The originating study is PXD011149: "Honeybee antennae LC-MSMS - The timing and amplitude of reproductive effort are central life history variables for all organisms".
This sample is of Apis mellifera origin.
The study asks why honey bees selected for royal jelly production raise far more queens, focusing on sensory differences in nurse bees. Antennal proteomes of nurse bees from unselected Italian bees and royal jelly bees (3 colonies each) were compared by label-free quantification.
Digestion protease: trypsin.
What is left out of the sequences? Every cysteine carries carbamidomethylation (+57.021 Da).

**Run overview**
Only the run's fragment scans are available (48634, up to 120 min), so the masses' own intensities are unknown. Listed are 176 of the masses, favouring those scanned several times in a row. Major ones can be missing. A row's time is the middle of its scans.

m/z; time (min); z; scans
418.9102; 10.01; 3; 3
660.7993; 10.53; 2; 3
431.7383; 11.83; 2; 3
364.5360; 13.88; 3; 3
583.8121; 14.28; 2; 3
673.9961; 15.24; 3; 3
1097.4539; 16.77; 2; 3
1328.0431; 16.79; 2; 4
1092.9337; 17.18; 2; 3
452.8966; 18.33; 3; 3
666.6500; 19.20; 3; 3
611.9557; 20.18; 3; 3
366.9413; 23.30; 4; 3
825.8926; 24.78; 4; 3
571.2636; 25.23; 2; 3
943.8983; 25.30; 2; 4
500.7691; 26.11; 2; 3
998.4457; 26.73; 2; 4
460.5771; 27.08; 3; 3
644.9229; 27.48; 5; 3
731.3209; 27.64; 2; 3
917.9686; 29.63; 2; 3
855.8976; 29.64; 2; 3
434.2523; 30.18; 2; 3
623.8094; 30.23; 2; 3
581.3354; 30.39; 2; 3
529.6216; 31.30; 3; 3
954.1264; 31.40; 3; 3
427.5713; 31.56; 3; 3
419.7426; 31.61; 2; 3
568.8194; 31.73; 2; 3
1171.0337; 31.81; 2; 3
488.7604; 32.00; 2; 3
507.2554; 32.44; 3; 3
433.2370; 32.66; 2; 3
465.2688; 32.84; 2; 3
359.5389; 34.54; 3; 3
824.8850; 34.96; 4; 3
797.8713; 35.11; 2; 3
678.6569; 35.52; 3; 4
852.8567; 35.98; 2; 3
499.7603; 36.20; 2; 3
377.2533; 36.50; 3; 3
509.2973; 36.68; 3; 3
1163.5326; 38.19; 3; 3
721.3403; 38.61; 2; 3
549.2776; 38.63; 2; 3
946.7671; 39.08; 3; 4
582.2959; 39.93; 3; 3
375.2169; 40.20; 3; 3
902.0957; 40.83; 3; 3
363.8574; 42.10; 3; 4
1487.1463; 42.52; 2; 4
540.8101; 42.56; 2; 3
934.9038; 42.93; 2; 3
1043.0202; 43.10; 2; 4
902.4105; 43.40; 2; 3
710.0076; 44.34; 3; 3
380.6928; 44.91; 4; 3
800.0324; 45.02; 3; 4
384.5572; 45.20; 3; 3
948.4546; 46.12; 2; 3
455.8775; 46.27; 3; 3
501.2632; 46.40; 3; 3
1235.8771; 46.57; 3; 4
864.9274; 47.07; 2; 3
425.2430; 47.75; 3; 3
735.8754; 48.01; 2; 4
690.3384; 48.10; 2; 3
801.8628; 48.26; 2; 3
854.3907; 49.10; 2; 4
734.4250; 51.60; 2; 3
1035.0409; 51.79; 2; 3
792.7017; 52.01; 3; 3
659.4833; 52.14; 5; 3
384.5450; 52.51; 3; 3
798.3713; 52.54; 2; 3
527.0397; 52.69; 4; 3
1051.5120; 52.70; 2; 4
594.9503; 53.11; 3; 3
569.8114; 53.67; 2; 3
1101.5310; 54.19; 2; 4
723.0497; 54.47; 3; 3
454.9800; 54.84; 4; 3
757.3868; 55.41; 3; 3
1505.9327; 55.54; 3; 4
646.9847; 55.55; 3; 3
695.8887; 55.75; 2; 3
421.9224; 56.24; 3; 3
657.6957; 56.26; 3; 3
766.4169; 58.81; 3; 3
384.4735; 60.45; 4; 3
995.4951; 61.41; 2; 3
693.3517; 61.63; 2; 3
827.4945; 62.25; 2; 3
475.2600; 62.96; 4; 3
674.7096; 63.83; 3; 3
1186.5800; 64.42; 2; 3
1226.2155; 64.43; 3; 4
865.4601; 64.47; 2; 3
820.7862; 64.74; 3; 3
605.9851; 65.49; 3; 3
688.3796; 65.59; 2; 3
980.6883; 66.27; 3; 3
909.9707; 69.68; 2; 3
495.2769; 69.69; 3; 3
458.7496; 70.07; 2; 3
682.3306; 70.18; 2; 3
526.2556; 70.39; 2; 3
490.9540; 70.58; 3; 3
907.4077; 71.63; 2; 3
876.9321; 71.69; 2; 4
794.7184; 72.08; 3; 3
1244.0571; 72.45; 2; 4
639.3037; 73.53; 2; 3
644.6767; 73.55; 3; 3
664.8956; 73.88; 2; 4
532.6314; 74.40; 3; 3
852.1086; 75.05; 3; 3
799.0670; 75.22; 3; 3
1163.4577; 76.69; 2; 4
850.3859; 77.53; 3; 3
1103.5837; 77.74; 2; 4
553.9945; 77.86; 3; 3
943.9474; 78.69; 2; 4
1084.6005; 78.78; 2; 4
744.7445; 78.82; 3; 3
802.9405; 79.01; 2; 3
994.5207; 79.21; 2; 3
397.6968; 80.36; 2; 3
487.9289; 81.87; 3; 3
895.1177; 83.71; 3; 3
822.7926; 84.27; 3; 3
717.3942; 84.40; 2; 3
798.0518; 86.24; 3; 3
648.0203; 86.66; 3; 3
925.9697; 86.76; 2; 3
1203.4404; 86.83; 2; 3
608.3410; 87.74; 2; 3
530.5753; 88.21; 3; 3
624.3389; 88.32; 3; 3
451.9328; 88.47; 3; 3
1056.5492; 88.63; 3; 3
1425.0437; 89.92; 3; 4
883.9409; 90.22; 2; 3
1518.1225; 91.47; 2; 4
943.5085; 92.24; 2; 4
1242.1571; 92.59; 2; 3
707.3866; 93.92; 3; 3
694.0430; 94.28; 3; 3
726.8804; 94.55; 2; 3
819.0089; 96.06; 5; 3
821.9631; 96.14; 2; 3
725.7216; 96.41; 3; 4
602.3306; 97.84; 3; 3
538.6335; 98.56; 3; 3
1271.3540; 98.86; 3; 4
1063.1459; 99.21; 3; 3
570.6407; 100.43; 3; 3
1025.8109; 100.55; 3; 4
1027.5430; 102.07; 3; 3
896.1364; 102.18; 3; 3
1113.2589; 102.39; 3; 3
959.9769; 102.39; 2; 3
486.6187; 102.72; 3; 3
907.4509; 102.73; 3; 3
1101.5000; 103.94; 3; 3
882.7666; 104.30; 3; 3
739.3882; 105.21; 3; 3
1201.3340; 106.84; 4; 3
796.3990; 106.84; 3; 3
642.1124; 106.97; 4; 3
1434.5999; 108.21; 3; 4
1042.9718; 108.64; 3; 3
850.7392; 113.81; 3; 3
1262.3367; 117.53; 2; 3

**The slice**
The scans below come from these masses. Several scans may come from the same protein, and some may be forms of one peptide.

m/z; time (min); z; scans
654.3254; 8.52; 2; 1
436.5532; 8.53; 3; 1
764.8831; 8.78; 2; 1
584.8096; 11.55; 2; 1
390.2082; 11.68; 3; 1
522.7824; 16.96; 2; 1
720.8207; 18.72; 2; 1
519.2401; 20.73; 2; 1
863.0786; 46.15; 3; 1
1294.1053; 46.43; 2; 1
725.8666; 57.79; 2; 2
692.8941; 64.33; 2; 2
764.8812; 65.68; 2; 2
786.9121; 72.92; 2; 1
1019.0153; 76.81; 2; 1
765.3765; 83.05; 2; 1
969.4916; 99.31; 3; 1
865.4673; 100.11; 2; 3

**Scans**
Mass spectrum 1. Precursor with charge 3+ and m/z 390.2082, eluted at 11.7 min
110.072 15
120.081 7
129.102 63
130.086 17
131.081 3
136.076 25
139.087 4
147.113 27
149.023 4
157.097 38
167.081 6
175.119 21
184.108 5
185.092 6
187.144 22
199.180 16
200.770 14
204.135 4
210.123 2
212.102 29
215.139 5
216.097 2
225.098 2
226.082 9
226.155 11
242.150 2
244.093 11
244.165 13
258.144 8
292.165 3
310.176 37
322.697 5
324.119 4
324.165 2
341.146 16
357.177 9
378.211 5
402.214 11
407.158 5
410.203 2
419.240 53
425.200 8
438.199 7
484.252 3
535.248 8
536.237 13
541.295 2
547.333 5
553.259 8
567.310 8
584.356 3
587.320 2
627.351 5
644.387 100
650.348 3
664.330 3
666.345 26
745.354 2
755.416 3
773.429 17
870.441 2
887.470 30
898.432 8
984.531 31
Assignments:
  175.119 y1 +R
  419.240 y3 +PF
  210.123 y3++
  547.333 y4 +K
  644.387 y5 +P
  322.697 y5++
  773.429 y6 +E
  887.470 y7 +N
  984.531 y8 +P
  541.295 y9++ +P
  185.092 b2 +SP
  402.214 y3-NH3
  755.416 y6-H2O
  378.211 y6-H2O++
  870.441 y7-NH3
  484.252 y8-NH3++
  167.081 b2-H2O
  157.097 a2
  184.108 int. PN-CO
  212.102 int. PN
  216.097 int. NE-CO
  226.082 int. NE-H2O
  226.155 int. PK
  244.093 int. NE
  341.146 int. PNE
  438.199 int. PPNE
  535.248 int. PPNEP
  120.081 immonium F
Sequences that fit:
1. SPPNEPKPFR | very high, 99%
From: Neprilysin-2 isoform X1 (410380, A0A7M7R4N2)

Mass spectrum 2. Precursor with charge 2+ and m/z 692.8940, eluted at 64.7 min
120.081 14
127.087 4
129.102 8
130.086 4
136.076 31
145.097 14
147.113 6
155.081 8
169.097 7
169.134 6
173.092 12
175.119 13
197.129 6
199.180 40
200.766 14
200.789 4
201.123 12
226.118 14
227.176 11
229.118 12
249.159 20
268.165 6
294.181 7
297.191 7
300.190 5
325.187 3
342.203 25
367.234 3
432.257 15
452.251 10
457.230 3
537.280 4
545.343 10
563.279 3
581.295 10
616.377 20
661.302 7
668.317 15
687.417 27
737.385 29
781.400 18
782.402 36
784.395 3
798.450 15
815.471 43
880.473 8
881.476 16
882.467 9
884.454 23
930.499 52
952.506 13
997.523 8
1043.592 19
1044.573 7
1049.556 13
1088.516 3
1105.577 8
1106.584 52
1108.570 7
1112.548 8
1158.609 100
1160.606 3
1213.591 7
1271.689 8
Assignments:
  175.119 y1 +R
  432.257 y4 +GLS
  545.343 y5 +L
  616.377 y6 +A
  687.417 y7 +A
  815.471 y8 +Q
  930.499 y9 +D
  1043.592 y10 +L
  1158.609 y11 +D
  1271.689 y12 +I
  227.176 b2 +II
  342.203 b3 +D
  798.450 y8-NH3
  199.180 a2
  201.123 int. LS
  229.118 int. ID
  457.230 int. IDLD
Sequences that fit:
1. IIDLDQAALGLSR | very high, 99%
From: Neprilysin-2 isoform X1 (410380, A0A7M7R4N2)
Probably mixed in: YLGPAVLMQAYR (2+, m/z 691.37): y4 537.280, y5 668.317, y6 781.400, y7 880.473, y10 1105.577

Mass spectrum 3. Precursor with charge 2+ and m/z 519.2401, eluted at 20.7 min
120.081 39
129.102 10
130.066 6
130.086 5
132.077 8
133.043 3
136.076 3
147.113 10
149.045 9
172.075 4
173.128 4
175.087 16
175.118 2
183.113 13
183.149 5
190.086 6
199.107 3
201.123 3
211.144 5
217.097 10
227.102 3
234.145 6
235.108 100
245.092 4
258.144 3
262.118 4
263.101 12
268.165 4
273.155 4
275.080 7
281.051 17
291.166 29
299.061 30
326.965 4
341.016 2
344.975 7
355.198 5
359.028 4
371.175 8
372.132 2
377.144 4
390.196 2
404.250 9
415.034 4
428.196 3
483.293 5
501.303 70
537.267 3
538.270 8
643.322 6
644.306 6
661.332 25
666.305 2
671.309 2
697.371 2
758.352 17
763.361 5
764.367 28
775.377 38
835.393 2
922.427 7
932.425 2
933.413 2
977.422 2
Assignments:
  147.113 y1 +K
  234.145 y2 +S
  291.166 y3 +G
  404.250 y4 +L
  501.303 y5 +P
  661.332 y6 +C
  775.377 y7 +N
  263.101 b2 +DF
  377.144 b3 +N
  129.102 y1-H2O
  130.086 y1-NH3
  273.155 y3-H2O
  483.293 y5-H2O
  643.322 y6-H2O
  644.306 y6-NH3
  758.352 y7-NH3
  245.092 b2-H2O
  235.108 a2
  183.149 int. PL-CO
  211.144 int. PL
  258.144 int. LGS
  262.118 int. FN
  268.165 int. PLG
  275.080 int. NC
  355.198 int. PLGS
  371.175 int. CPL
  372.132 int. NCP
  428.196 int. CPLG
  120.081 immonium F
  133.043 immonium C(cam)
Sequences that fit:
1. DFNCPLGSK | very high, 99%
From: Neprilysin-2 isoform X1 (410380, A0A7M7R4N2)
Probably mixed in: ISAPEFNEK (2+, m/z 517.76): b2 201.123, y3 390.196, y4 537.267, y5 666.305, y6 763.361

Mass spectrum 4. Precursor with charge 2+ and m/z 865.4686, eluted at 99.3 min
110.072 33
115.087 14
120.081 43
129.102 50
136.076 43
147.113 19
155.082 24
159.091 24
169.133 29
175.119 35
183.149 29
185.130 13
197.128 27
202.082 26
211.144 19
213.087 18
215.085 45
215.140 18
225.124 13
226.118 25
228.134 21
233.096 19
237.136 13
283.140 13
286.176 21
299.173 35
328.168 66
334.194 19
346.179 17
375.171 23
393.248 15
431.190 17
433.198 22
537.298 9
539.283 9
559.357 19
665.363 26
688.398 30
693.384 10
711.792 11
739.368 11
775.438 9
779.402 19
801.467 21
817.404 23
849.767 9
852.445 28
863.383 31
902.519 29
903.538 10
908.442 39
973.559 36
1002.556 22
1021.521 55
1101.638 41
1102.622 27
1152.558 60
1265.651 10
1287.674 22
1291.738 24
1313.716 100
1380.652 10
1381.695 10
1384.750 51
Assignments:
  147.113 y1 +K
  775.438 y7
  1002.556 y9 +NL
  1101.638 y10 +V
  1313.716 y12 +PD
  1384.750 y13 +A
  233.096 b2 +MT
  346.179 b3 +L
  129.102 y1-H2O
  215.085 b2-H2O
  328.168 b3-H2O
  286.176 int. TLA
  299.173 int. NLA
  539.283 int. PDVNL
Sequences that fit:
1. MTLAPDVNLAELIMAK | high, 90%
From: 26S proteasome regulatory subunit 4 (551128, A0A7M7R7J9)

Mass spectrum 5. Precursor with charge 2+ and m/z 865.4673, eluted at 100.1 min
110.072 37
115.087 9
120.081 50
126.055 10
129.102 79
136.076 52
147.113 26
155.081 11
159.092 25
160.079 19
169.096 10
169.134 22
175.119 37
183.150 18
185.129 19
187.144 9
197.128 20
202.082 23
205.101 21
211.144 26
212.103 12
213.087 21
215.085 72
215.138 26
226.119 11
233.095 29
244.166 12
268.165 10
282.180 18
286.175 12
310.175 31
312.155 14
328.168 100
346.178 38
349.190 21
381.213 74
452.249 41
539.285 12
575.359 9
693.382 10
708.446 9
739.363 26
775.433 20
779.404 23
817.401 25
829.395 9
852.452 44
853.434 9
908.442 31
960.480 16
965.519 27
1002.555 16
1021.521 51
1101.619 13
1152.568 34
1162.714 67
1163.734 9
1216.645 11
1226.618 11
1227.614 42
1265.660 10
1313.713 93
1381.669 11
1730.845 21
Same precursor as scan 4. Shared peaks include that scan's b2, b3, y1, y7, y9, y10 and y12.
Assignments:
  147.113 y1 +K
  349.190 y3 +MA
  575.359 y5 +LI
  775.433 y7 +AE
  1002.555 y9 +NL
  1101.619 y10 +V
  1216.645 y11 +D
  1313.713 y12 +P
  233.095 b2 +MT
  346.178 b3 +L
  129.102 y1-H2O
  215.085 b2-H2O
  328.168 b3-H2O
  205.101 a2
  268.165 int. TLA-H2O
  282.180 int. LAP
  286.175 int. TLA
  312.155 int. PDV
  539.285 int. PDVNL
Sequences that fit:
1. MTLAPDVNLAELIMAK | very high, 99%
From: 26S proteasome regulatory subunit 4 (551128, A0A7M7R7J9)

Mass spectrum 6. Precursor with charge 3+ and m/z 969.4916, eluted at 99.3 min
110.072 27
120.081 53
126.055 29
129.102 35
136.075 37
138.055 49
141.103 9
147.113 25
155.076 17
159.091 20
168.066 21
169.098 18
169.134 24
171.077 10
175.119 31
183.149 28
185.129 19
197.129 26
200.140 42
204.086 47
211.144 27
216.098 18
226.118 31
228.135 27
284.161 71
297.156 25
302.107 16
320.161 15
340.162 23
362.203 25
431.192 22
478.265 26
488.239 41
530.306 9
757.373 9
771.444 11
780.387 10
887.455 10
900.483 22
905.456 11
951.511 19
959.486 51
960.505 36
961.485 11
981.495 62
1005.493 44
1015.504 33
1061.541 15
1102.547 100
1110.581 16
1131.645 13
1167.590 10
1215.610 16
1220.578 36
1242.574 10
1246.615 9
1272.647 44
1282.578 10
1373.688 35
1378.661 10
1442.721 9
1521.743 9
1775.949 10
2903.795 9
Assignments:
  175.119 y1 +R
  530.306 y4 +NQL
  771.444 y6 +LQ
  900.483 y7 +E
  1015.504 y8 +D
  1102.547 y9 +S
  1215.610 y10 +I
  1272.647 y11 +G
  1373.688 y12 +T
  1246.615 y22++
  959.486 y17-H2O++
  171.077 b2-H2O
  284.161 b3-H2O
  120.081 immonium F
Sequences that fit:
1. STIIPDDKTTVNTFTGISDELQNQLR | high, 90%
From: Neprilysin-2 isoform X1 (410380, A0A7M7R4N2)

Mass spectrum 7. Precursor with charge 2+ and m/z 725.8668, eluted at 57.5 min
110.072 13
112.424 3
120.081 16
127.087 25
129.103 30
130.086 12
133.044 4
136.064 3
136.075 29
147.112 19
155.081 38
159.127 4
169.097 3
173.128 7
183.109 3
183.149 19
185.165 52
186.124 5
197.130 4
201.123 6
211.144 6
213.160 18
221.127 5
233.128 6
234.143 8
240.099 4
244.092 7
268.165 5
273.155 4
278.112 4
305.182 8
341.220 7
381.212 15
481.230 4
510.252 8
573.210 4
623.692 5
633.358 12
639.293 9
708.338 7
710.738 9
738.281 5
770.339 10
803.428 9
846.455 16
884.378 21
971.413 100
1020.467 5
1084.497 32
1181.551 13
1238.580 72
Assignments:
  147.112 y1 +K
  234.143 y2 +S
  381.212 y3 +F
  510.252 y4 +E
  639.293 y5 +E
  770.339 y6 +M
  884.378 y7 +N
  971.413 y8 +S
  1084.497 y9 +L
  1181.551 y10 +P
  1238.580 y11 +G
  213.160 b2 +VL
  129.103 y1-H2O
  130.086 y1-NH3
  185.165 a2
  127.087 int. GP-CO
  155.081 int. GP
  173.128 int. LS-CO
  183.149 int. PL-CO
  201.123 int. LS
  211.144 int. PL
  268.165 int. LGP
  120.081 immonium F
Sequences that fit:
1. VLGPLSNMEEFSK | very high, 99%
From: Neprilysin-2 isoform X1 (410380, A0A7M7R4N2)

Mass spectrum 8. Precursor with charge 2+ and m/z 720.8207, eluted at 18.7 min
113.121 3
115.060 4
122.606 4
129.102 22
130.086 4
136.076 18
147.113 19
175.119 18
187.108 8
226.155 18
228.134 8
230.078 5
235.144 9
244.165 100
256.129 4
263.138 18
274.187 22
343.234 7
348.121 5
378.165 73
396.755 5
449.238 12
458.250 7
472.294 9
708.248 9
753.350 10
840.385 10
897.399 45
Assignments:
  175.119 y1 +R
  753.350 y6
  840.385 y7 +S
  897.399 y8 +G
  230.078 b2 +DN
Sequences that fit:
1. DNSNLGSSSFQER | high, 90%
From: Lipid droplet-regulating VLDL assembly factor AUP1 (409427, A0A7M7LR68)

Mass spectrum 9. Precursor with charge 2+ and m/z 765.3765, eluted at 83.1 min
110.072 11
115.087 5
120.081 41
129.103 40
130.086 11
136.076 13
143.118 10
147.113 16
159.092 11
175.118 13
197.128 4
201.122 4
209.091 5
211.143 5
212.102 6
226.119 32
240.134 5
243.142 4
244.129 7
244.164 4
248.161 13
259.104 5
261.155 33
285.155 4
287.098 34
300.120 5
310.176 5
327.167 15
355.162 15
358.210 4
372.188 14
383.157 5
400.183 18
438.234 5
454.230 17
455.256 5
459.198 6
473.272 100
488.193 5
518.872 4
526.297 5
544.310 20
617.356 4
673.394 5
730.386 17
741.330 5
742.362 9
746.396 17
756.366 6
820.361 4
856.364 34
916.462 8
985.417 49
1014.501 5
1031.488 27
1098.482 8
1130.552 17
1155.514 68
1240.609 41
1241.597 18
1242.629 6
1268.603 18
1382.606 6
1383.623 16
Assignments:
  147.113 y1 +K
  248.161 y2 +T
  473.272 y4 +PQ
  544.310 y5 +A
  730.386 y6 +W
  916.462 y7 +W
  1031.488 y8 +D
  1130.552 y9 +V
  287.098 b3 +N[Deamidated]GN
  400.183 b4 +L
  1383.623 b12
  129.103 y1-H2O
  130.086 y1-NH3
  358.210 y3-H2O
  455.256 y4-H2O
  526.297 y5-H2O
  383.157 b4-NH3
  259.104 a3
  372.188 a4
  756.366 parent-H2O++
  285.155 int. GNL
  327.167 int. PQT
  488.193 int. DWW
  159.092 immonium W
Sequences that fit:
1. N[Deamidated]GNLVDWWAPQTK | high, 85%
2. NGN[Deamidated]LVDWWAPQTK | very low, 10%
From: Neprilysin-2 isoform X1 (410380, A0A7M7R4N2)

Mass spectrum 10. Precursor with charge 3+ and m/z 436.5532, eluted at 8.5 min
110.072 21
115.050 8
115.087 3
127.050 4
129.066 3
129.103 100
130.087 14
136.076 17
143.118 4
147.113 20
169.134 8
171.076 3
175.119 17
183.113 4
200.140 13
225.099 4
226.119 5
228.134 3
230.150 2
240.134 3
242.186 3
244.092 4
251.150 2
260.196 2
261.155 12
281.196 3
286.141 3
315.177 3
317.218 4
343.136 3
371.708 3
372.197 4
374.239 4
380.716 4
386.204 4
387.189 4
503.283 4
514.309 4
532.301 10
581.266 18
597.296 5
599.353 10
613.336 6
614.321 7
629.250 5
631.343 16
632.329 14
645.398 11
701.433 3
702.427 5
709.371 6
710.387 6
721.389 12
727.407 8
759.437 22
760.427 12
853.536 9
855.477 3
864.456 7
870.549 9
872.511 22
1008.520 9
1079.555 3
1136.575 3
Assignments:
  147.113 y1 +K
  260.196 y2 +L
  317.218 y3 +G
  599.353 y7
  727.407 y8 +Q
  864.456 y9 +H
  1008.520 y11 +GS
  1079.555 y12 +A
  1136.575 y13 +G
  597.296 y14++ +G
  115.050 b2 +GG
  581.266 b15++
  129.103 y1-H2O
  130.087 y1-NH3
  242.186 y2-H2O
  710.387 y8-NH3
  226.119 int. GPA
  110.072 immonium H
Sequences that fit:
1. GGGGAGSHQGGPAGLK | very high, 99%
From: Cullin-1 (410565, A0A7M7GTJ0)

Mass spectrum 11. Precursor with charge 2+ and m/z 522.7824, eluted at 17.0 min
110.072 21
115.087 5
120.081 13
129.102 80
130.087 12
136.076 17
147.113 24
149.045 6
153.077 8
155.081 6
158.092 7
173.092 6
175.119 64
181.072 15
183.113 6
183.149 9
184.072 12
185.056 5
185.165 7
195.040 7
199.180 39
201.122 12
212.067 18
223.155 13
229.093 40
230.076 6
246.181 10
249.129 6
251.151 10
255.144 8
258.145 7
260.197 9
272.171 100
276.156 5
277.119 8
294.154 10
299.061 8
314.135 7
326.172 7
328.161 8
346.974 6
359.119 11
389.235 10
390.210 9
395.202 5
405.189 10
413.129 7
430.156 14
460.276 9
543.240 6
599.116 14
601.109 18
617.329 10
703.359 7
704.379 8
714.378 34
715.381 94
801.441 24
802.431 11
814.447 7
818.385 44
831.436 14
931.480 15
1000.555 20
Assignments:
  147.113 y1 +K
  276.156 y2 +E
  389.235 y3 +L
  460.276 y4 +A
  703.359 y6 +NE
  818.385 y7 +D
  931.480 y8 +I
  129.102 y1-H2O
  130.087 y1-NH3
  258.145 y2-H2O
  199.180 a2
Sequences that fit:
1. LIDNEALEK | very high, 99%
From: Activating signal cointegrator 1 complex subunit 1 (551376, A0A7M7R899)

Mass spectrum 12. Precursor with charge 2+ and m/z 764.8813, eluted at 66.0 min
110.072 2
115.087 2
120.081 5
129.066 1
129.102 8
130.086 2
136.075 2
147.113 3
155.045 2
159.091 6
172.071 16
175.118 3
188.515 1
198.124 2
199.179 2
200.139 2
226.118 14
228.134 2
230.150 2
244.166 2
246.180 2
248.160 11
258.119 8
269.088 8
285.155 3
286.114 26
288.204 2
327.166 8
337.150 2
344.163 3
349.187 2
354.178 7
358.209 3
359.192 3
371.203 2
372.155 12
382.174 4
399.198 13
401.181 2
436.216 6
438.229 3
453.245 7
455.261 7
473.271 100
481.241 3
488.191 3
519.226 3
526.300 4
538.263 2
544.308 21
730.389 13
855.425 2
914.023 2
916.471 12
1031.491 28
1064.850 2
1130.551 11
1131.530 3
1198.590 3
Relative to scan 9, this peptide measures about 0.99 Da lighter. Recurring here: scan 9's y1, y2, y4, y5, y6, y7, y8 and y9. Shifted by that mass: that scan's b3 to 286.114, b4 to 399.198.
Assignments:
  147.113 y1 +K
  248.160 y2 +T
  473.271 y4 +PQ
  544.308 y5 +A
  730.389 y6 +W
  916.471 y7 +W
  1031.491 y8 +D
  1130.551 y9 +V
  172.071 b2 +NG
  286.114 b3 +N
  399.198 b4 +L
  129.102 y1-H2O
  130.086 y1-NH3
  230.150 y2-H2O
  358.209 y3-H2O
  359.192 y3-NH3
  455.261 y4-H2O
  526.300 y5-H2O
  155.045 b2-NH3
  269.088 b3-NH3
  382.174 b4-NH3
  481.241 b5-NH3
  258.119 a3
  371.203 a4
  198.124 int. PQ-CO
  200.139 int. NL-CO
  226.118 int. PQ
  228.134 int. NL
  285.155 int. GNL
  327.166 int. PQT
  401.181 int. VDW
  488.191 int. DWW
  159.091 immonium W
Sequences that fit:
1. NGNLVDWWAPQTK | very high, 99%
From: Neprilysin-2 isoform X1 (410380, A0A7M7R4N2)

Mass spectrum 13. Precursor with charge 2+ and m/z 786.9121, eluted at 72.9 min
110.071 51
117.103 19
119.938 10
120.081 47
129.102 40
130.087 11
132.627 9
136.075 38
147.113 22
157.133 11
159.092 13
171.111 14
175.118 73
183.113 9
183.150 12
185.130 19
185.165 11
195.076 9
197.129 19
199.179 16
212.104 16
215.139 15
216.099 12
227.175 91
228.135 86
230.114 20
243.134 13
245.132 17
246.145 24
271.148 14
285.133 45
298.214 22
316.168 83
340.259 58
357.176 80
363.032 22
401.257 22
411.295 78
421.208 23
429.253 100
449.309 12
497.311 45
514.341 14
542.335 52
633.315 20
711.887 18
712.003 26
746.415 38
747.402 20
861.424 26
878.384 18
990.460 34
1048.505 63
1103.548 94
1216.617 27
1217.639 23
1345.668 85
Assignments:
  175.118 y1 +R
  633.315 y5
  746.415 y6 +L
  861.424 y7 +D
  990.460 y8 +E
  1103.548 y9 +I
  1216.617 y10 +I
  1345.668 y11 +E
  228.135 b2 +VQ
  357.176 b3 +E
Sequences that fit:
1. VQEIIEDLTEIDR | very high, 99%
From: Cleavage and polyadenylation specificity factor subunit 1 (LOC551997, A0A7M7R8E7)

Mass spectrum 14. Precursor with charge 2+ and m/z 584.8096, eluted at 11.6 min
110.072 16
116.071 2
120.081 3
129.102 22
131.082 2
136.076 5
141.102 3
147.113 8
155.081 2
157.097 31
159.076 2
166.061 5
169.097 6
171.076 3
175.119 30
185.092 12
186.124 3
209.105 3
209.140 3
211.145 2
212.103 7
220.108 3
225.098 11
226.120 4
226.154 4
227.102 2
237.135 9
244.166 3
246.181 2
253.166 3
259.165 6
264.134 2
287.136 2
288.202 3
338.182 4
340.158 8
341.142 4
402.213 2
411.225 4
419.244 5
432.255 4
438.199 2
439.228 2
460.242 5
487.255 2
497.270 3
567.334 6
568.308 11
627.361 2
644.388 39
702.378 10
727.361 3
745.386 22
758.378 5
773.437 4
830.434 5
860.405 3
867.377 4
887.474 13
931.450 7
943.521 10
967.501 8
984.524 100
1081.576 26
Same neutral mass as scan 1, at another charge and at about the same time. Shared peaks include scan 1's b2, y1, y3, y5, y6, y7 and y8.
Assignments:
  175.119 y1 +R
  419.244 y3 +PF
  644.388 y5 +PK
  773.437 y6 +E
  887.474 y7 +N
  984.524 y8 +P
  1081.576 y9 +P
  185.092 b2 +SP
  402.213 y3-NH3
  627.361 y5-NH3
  967.501 y8-NH3
  264.134 b3-H2O
  157.097 a2
  212.103 int. PN
  226.154 int. PK
  227.102 int. EP
  438.199 int. PPNE
  120.081 immonium F
Sequences that fit:
1. SPPNEPKPFR | very high, 99%
From: Neprilysin-2 isoform X1 (410380, A0A7M7R4N2)

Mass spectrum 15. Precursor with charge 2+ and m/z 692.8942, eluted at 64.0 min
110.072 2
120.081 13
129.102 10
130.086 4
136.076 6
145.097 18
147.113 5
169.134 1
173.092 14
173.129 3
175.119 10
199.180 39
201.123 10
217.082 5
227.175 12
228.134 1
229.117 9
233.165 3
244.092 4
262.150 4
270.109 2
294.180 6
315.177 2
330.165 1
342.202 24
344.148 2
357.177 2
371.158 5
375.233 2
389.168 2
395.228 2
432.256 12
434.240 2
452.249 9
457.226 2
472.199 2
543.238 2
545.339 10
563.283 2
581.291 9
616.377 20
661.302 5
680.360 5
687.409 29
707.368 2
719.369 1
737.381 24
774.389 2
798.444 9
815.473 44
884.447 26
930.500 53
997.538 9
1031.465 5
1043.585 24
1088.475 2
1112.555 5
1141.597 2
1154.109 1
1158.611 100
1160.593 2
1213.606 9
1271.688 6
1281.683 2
The same precursor as scan 2. Recurring here: that scan's y5, y6, y7, y8, y9, y10, y11 and y12.
Assignments:
  175.119 y1 +R
  262.150 y2 +S
  375.233 y3 +L
  432.256 y4 +G
  545.339 y5 +L
  616.377 y6 +A
  687.409 y7 +A
  815.473 y8 +Q
  930.500 y9 +D
  1043.585 y10 +L
  1158.611 y11 +D
  1271.688 y12 +I
  227.175 b2 +II
  342.202 b3 +D
  798.444 y8-NH3
  680.360 b6-H2O
  199.180 a2
  173.129 int. LS-CO
  201.123 int. LS
  229.117 int. ID
  244.092 int. DQ
  357.177 int. LDQ
  457.226 int. IDLD
Sequences that fit:
1. IIDLDQAALGLSR | very high, 99%
From: Neprilysin-2 isoform X1 (410380, A0A7M7R4N2)

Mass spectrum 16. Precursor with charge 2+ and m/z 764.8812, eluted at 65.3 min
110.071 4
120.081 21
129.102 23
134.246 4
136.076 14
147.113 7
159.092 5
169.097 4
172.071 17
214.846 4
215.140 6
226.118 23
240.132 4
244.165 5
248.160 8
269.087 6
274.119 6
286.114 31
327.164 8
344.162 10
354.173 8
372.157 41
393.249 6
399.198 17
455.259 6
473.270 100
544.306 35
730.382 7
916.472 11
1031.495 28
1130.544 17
Same precursor as scan 12. Recurring here: scan 12's y1, y2, y4, y5, y6, y7, y8 and y9.
Assignments:
  147.113 y1 +K
  248.160 y2 +T
  473.270 y4 +PQ
  544.306 y5 +A
  730.382 y6 +W
  916.472 y7 +W
  1031.495 y8 +D
  1130.544 y9 +V
  172.071 b2 +NG
  286.114 b3 +N
  399.198 b4 +L
  129.102 y1-H2O
  455.259 y4-H2O
  269.087 b3-NH3
  169.097 int. AP
  226.118 int. PQ
  327.164 int. PQT
  159.092 immonium W
Sequences that fit:
1. NGNLVDWWAPQTK | very high, 99%
From: Neprilysin-2 isoform X1 (410380, A0A7M7R4N2)

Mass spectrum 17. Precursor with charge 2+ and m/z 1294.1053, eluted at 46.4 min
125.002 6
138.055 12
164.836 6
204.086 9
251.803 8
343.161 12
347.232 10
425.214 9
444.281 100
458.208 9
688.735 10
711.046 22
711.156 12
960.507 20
Assignments:
  347.232 y3 +SIK
  444.281 y4 +P
  960.507 y9
  343.161 b3 +NID
Sequences that fit:
1. NIDLSENNENEQNISDSQVPSIK | low, 60%
From: Heterogeneous nuclear ribonucleoprotein U-like protein 1 (408497, A0A7M7R5A5), if the peptide is right

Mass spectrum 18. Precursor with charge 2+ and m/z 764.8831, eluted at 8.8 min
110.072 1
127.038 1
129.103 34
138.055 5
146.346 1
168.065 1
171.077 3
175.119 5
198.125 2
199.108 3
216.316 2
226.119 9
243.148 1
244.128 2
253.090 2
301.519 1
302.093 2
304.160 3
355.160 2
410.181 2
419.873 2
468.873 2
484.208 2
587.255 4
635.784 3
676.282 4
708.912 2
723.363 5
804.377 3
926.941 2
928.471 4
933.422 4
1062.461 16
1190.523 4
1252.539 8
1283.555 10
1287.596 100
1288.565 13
Assignments:
  175.119 y1 +R
  304.160 y2 +E
  676.282 y5 +NEE
  804.377 y6 +K
  933.422 y7 +E
  1062.461 y8 +E
  1190.523 y9 +Q
  1287.596 y10 +P
  587.255 y9-NH3++
  635.784 y10-NH3++
  198.125 int. PQ-CO
  226.119 int. PQ
  355.160 int. PQE
Sequences that fit:
1. LKPQEEKNEEER | very high, 99%
From: 26S proteasome regulatory subunit 4 (551128, A0A7M7R7J9)

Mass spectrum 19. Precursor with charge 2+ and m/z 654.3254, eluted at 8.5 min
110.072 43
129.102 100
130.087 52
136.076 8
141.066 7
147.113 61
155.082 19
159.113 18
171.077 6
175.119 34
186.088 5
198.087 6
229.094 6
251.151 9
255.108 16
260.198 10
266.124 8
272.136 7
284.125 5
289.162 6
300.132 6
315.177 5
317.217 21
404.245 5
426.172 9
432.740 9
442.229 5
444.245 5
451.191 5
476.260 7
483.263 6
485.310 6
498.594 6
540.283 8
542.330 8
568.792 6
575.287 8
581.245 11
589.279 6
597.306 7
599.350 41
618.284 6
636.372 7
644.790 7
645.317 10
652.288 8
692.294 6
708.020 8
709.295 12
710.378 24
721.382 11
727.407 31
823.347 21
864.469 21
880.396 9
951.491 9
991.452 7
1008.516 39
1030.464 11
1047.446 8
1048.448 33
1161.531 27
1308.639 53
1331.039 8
Same neutral mass as scan 10, at another charge and at about the same time. Recurring here: that scan's y1, y2, y3, y7, y8, y9, y11 and y14++.
Assignments:
  147.113 y1 +K
  260.198 y2 +L
  317.217 y3 +G
  485.310 y5 +PA
  542.330 y6 +G
  599.350 y7 +G
  727.407 y8 +Q
  864.469 y9 +H
  432.740 y9++
  951.491 y10 +S
  476.260 y10++
  1008.516 y11 +G
  540.283 y12++ +A
  568.792 y13++ +G
  597.306 y14++ +G
  229.094 b4
  300.132 b5 +A
  581.245 b8 +GSH
  709.295 b9 +Q
  823.347 b11 +GG
  991.452 b13 +PA
  1048.448 b14 +G
  1161.531 b15 +L
  129.102 y1-H2O
  130.087 y1-NH3
  710.378 y8-NH3
  426.172 b7-H2O
  1030.464 b14-H2O
  272.136 a5
  645.317 parent-H2O++
  155.082 int. GP
  186.088 int. QG
  266.124 int. HQ
  110.072 immonium H
Sequences that fit:
1. GGGGAGSHQGGPAGLK | very high, 99%
From: Cullin-1 (410565, A0A7M7GTJ0)

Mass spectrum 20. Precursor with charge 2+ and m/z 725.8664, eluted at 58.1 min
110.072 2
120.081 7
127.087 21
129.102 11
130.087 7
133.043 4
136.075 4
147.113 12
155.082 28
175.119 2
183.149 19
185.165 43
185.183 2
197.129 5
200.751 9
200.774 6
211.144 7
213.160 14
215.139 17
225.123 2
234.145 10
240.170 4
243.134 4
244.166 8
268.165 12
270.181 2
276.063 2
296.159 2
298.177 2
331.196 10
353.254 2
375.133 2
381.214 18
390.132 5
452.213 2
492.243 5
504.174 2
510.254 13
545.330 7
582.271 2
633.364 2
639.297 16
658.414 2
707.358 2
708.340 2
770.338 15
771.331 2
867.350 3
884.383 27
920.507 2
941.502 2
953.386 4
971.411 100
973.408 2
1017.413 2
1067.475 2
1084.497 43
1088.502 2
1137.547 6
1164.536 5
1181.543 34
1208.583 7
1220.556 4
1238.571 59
Same precursor as scan 7. Recurring here: scan 7's y4, y5, y6, y7, y8, y9, y10 and y11.
Assignments:
  147.113 y1 +K
  234.145 y2 +S
  381.214 y3 +F
  510.254 y4 +E
  639.297 y5 +E
  770.338 y6 +M
  884.383 y7 +N
  971.411 y8 +S
  1084.497 y9 +L
  1181.543 y10 +P
  1238.571 y11 +G
  213.160 b2 +VL
  270.181 b3 +G
  129.102 y1-H2O
  130.087 y1-NH3
  492.243 y4-H2O
  867.350 y7-NH3
  1067.475 y9-NH3
  582.271 y10-H2O++
  1220.556 y11-H2O
  185.165 a2
  127.087 int. GP-CO
  155.082 int. GP
  183.149 int. PL-CO
  211.144 int. PL
  268.165 int. LGP
  298.177 int. PLS
  375.133 int. NME
  390.132 int. MEE
  504.174 int. NMEE
  120.081 immonium F
Sequences that fit:
1. VLGPLSNMEEFSK | very high, 99%
From: Neprilysin-2 isoform X1 (410380, A0A7M7R4N2)

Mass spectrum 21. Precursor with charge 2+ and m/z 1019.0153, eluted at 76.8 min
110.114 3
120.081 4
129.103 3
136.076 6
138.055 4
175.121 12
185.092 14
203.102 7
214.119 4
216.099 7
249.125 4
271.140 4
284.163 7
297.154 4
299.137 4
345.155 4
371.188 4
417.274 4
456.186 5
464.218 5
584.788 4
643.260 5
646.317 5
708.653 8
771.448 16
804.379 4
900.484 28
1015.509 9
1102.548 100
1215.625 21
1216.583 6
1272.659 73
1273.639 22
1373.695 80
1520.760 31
Compared with scan 6, this peptide measures about 869.44 Da lighter. The peaks in common include that scan's y1, y6, y7, y8, y9, y10, y11 and y12.
Assignments:
  175.121 y1 +R
  771.448 y6
  900.484 y7 +E
  1015.509 y8 +D
  1102.548 y9 +S
  1215.625 y10 +I
  1272.659 y11 +G
  1373.695 y12 +T
  1520.760 y13 +F
  203.102 b2 +TT
  185.092 b2-H2O
  284.163 b3-H2O
  646.317 b6-H2O
  804.379 b8-H2O
  214.119 int. VN
  216.099 int. NT
  120.081 immonium F
Sequences that fit:
1. TTVNTFTGISDELQNQLR | very high, 99%
From: Neprilysin-2 isoform X1 (410380, A0A7M7R4N2)

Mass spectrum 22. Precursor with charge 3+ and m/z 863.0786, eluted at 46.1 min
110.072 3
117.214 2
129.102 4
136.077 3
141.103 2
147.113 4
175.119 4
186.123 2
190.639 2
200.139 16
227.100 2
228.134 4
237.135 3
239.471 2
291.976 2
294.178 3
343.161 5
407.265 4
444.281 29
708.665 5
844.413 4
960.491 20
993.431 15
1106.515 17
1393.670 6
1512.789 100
Assignments:
  147.113 y1 +K
  444.281 y4 +PSI
  960.491 y9
  844.413 y15++
  228.134 b2 +NI
  343.161 b3 +D
  129.102 y1-H2O
  200.139 a2
Sequences that fit:
1. NIDLSENNENEQNISDSQVPSIK | high, 90%
From: Heterogeneous nuclear ribonucleoprotein U-like protein 1 (408497, A0A7M7R5A5)

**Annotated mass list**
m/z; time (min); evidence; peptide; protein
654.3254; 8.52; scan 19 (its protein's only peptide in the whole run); GGGGAGSHQGGPAGLK; Cullin-1 (A0A7M7GTJ0) (rests on one peptide)
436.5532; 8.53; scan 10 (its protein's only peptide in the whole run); GGGGAGSHQGGPAGLK; Cullin-1 (A0A7M7GTJ0) (rests on one peptide)
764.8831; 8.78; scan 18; LKPQEEKNEEER; 26S proteasome regulatory subunit 4 (A0A7M7R7J9)
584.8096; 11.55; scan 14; SPPNEPKPFR; Neprilysin-2 isoform X1 (A0A7M7R4N2)
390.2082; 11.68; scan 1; SPPNEPKPFR; Neprilysin-2 isoform X1 (A0A7M7R4N2)
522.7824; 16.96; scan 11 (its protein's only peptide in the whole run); LIDNEALEK; Activating signal cointegrator 1 complex subunit 1 (A0A7M7R899) (rests on one peptide)
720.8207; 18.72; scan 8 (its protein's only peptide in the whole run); DNSNLGSSSFQER; Lipid droplet-regulating VLDL assembly factor AUP1 (A0A7M7LR68) (rests on one peptide)
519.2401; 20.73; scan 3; DFNCPLGSK; Neprilysin-2 isoform X1 (A0A7M7R4N2)
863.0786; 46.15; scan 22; NIDLSENNENEQNISDSQVPSIK; Heterogeneous nuclear ribonucleoprotein U-like protein 1 (A0A7M7R5A5)
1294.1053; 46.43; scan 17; NIDLSENNENEQNISDSQVPSIK (uncertain); Heterogeneous nuclear ribonucleoprotein U-like protein 1 (A0A7M7R5A5), if the peptide is right
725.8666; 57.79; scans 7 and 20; VLGPLSNMEEFSK; Neprilysin-2 isoform X1 (A0A7M7R4N2)
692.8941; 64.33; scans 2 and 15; IIDLDQAALGLSR; Neprilysin-2 isoform X1 (A0A7M7R4N2)
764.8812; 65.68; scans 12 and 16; NGNLVDWWAPQTK; Neprilysin-2 isoform X1 (A0A7M7R4N2)
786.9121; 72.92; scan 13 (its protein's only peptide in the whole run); VQEIIEDLTEIDR; Cleavage and polyadenylation specificity factor subunit 1 (A0A7M7R8E7) (rests on one peptide)
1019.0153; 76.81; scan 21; TTVNTFTGISDELQNQLR; Neprilysin-2 isoform X1 (A0A7M7R4N2)
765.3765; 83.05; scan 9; N[Deamidated]GNLVDWWAPQTK (site uncertain); Neprilysin-2 isoform X1 (A0A7M7R4N2)
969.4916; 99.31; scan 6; STIIPDDKTTVNTFTGISDELQNQLR; Neprilysin-2 isoform X1 (A0A7M7R4N2)
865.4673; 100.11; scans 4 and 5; MTLAPDVNLAELIMAK; 26S proteasome regulatory subunit 4 (A0A7M7R7J9)

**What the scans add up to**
- Scans 1, 2, 3, 6, 7, 9, 12, 14, 15, 16, 20 and 21: 7 peptides of Neprilysin-2 isoform X1 (410380, A0A7M7R4N2). These scans cover residues 135-160, 167-176, 256-268, 626-638 and 744-765 of its 775 residues.
- Scans 4, 5 and 18: 2 peptides of 26S proteasome regulatory subunit 4 (551128, A0A7M7R7J9). These scans cover residues 85-96 and 372-387 of its 440 residues.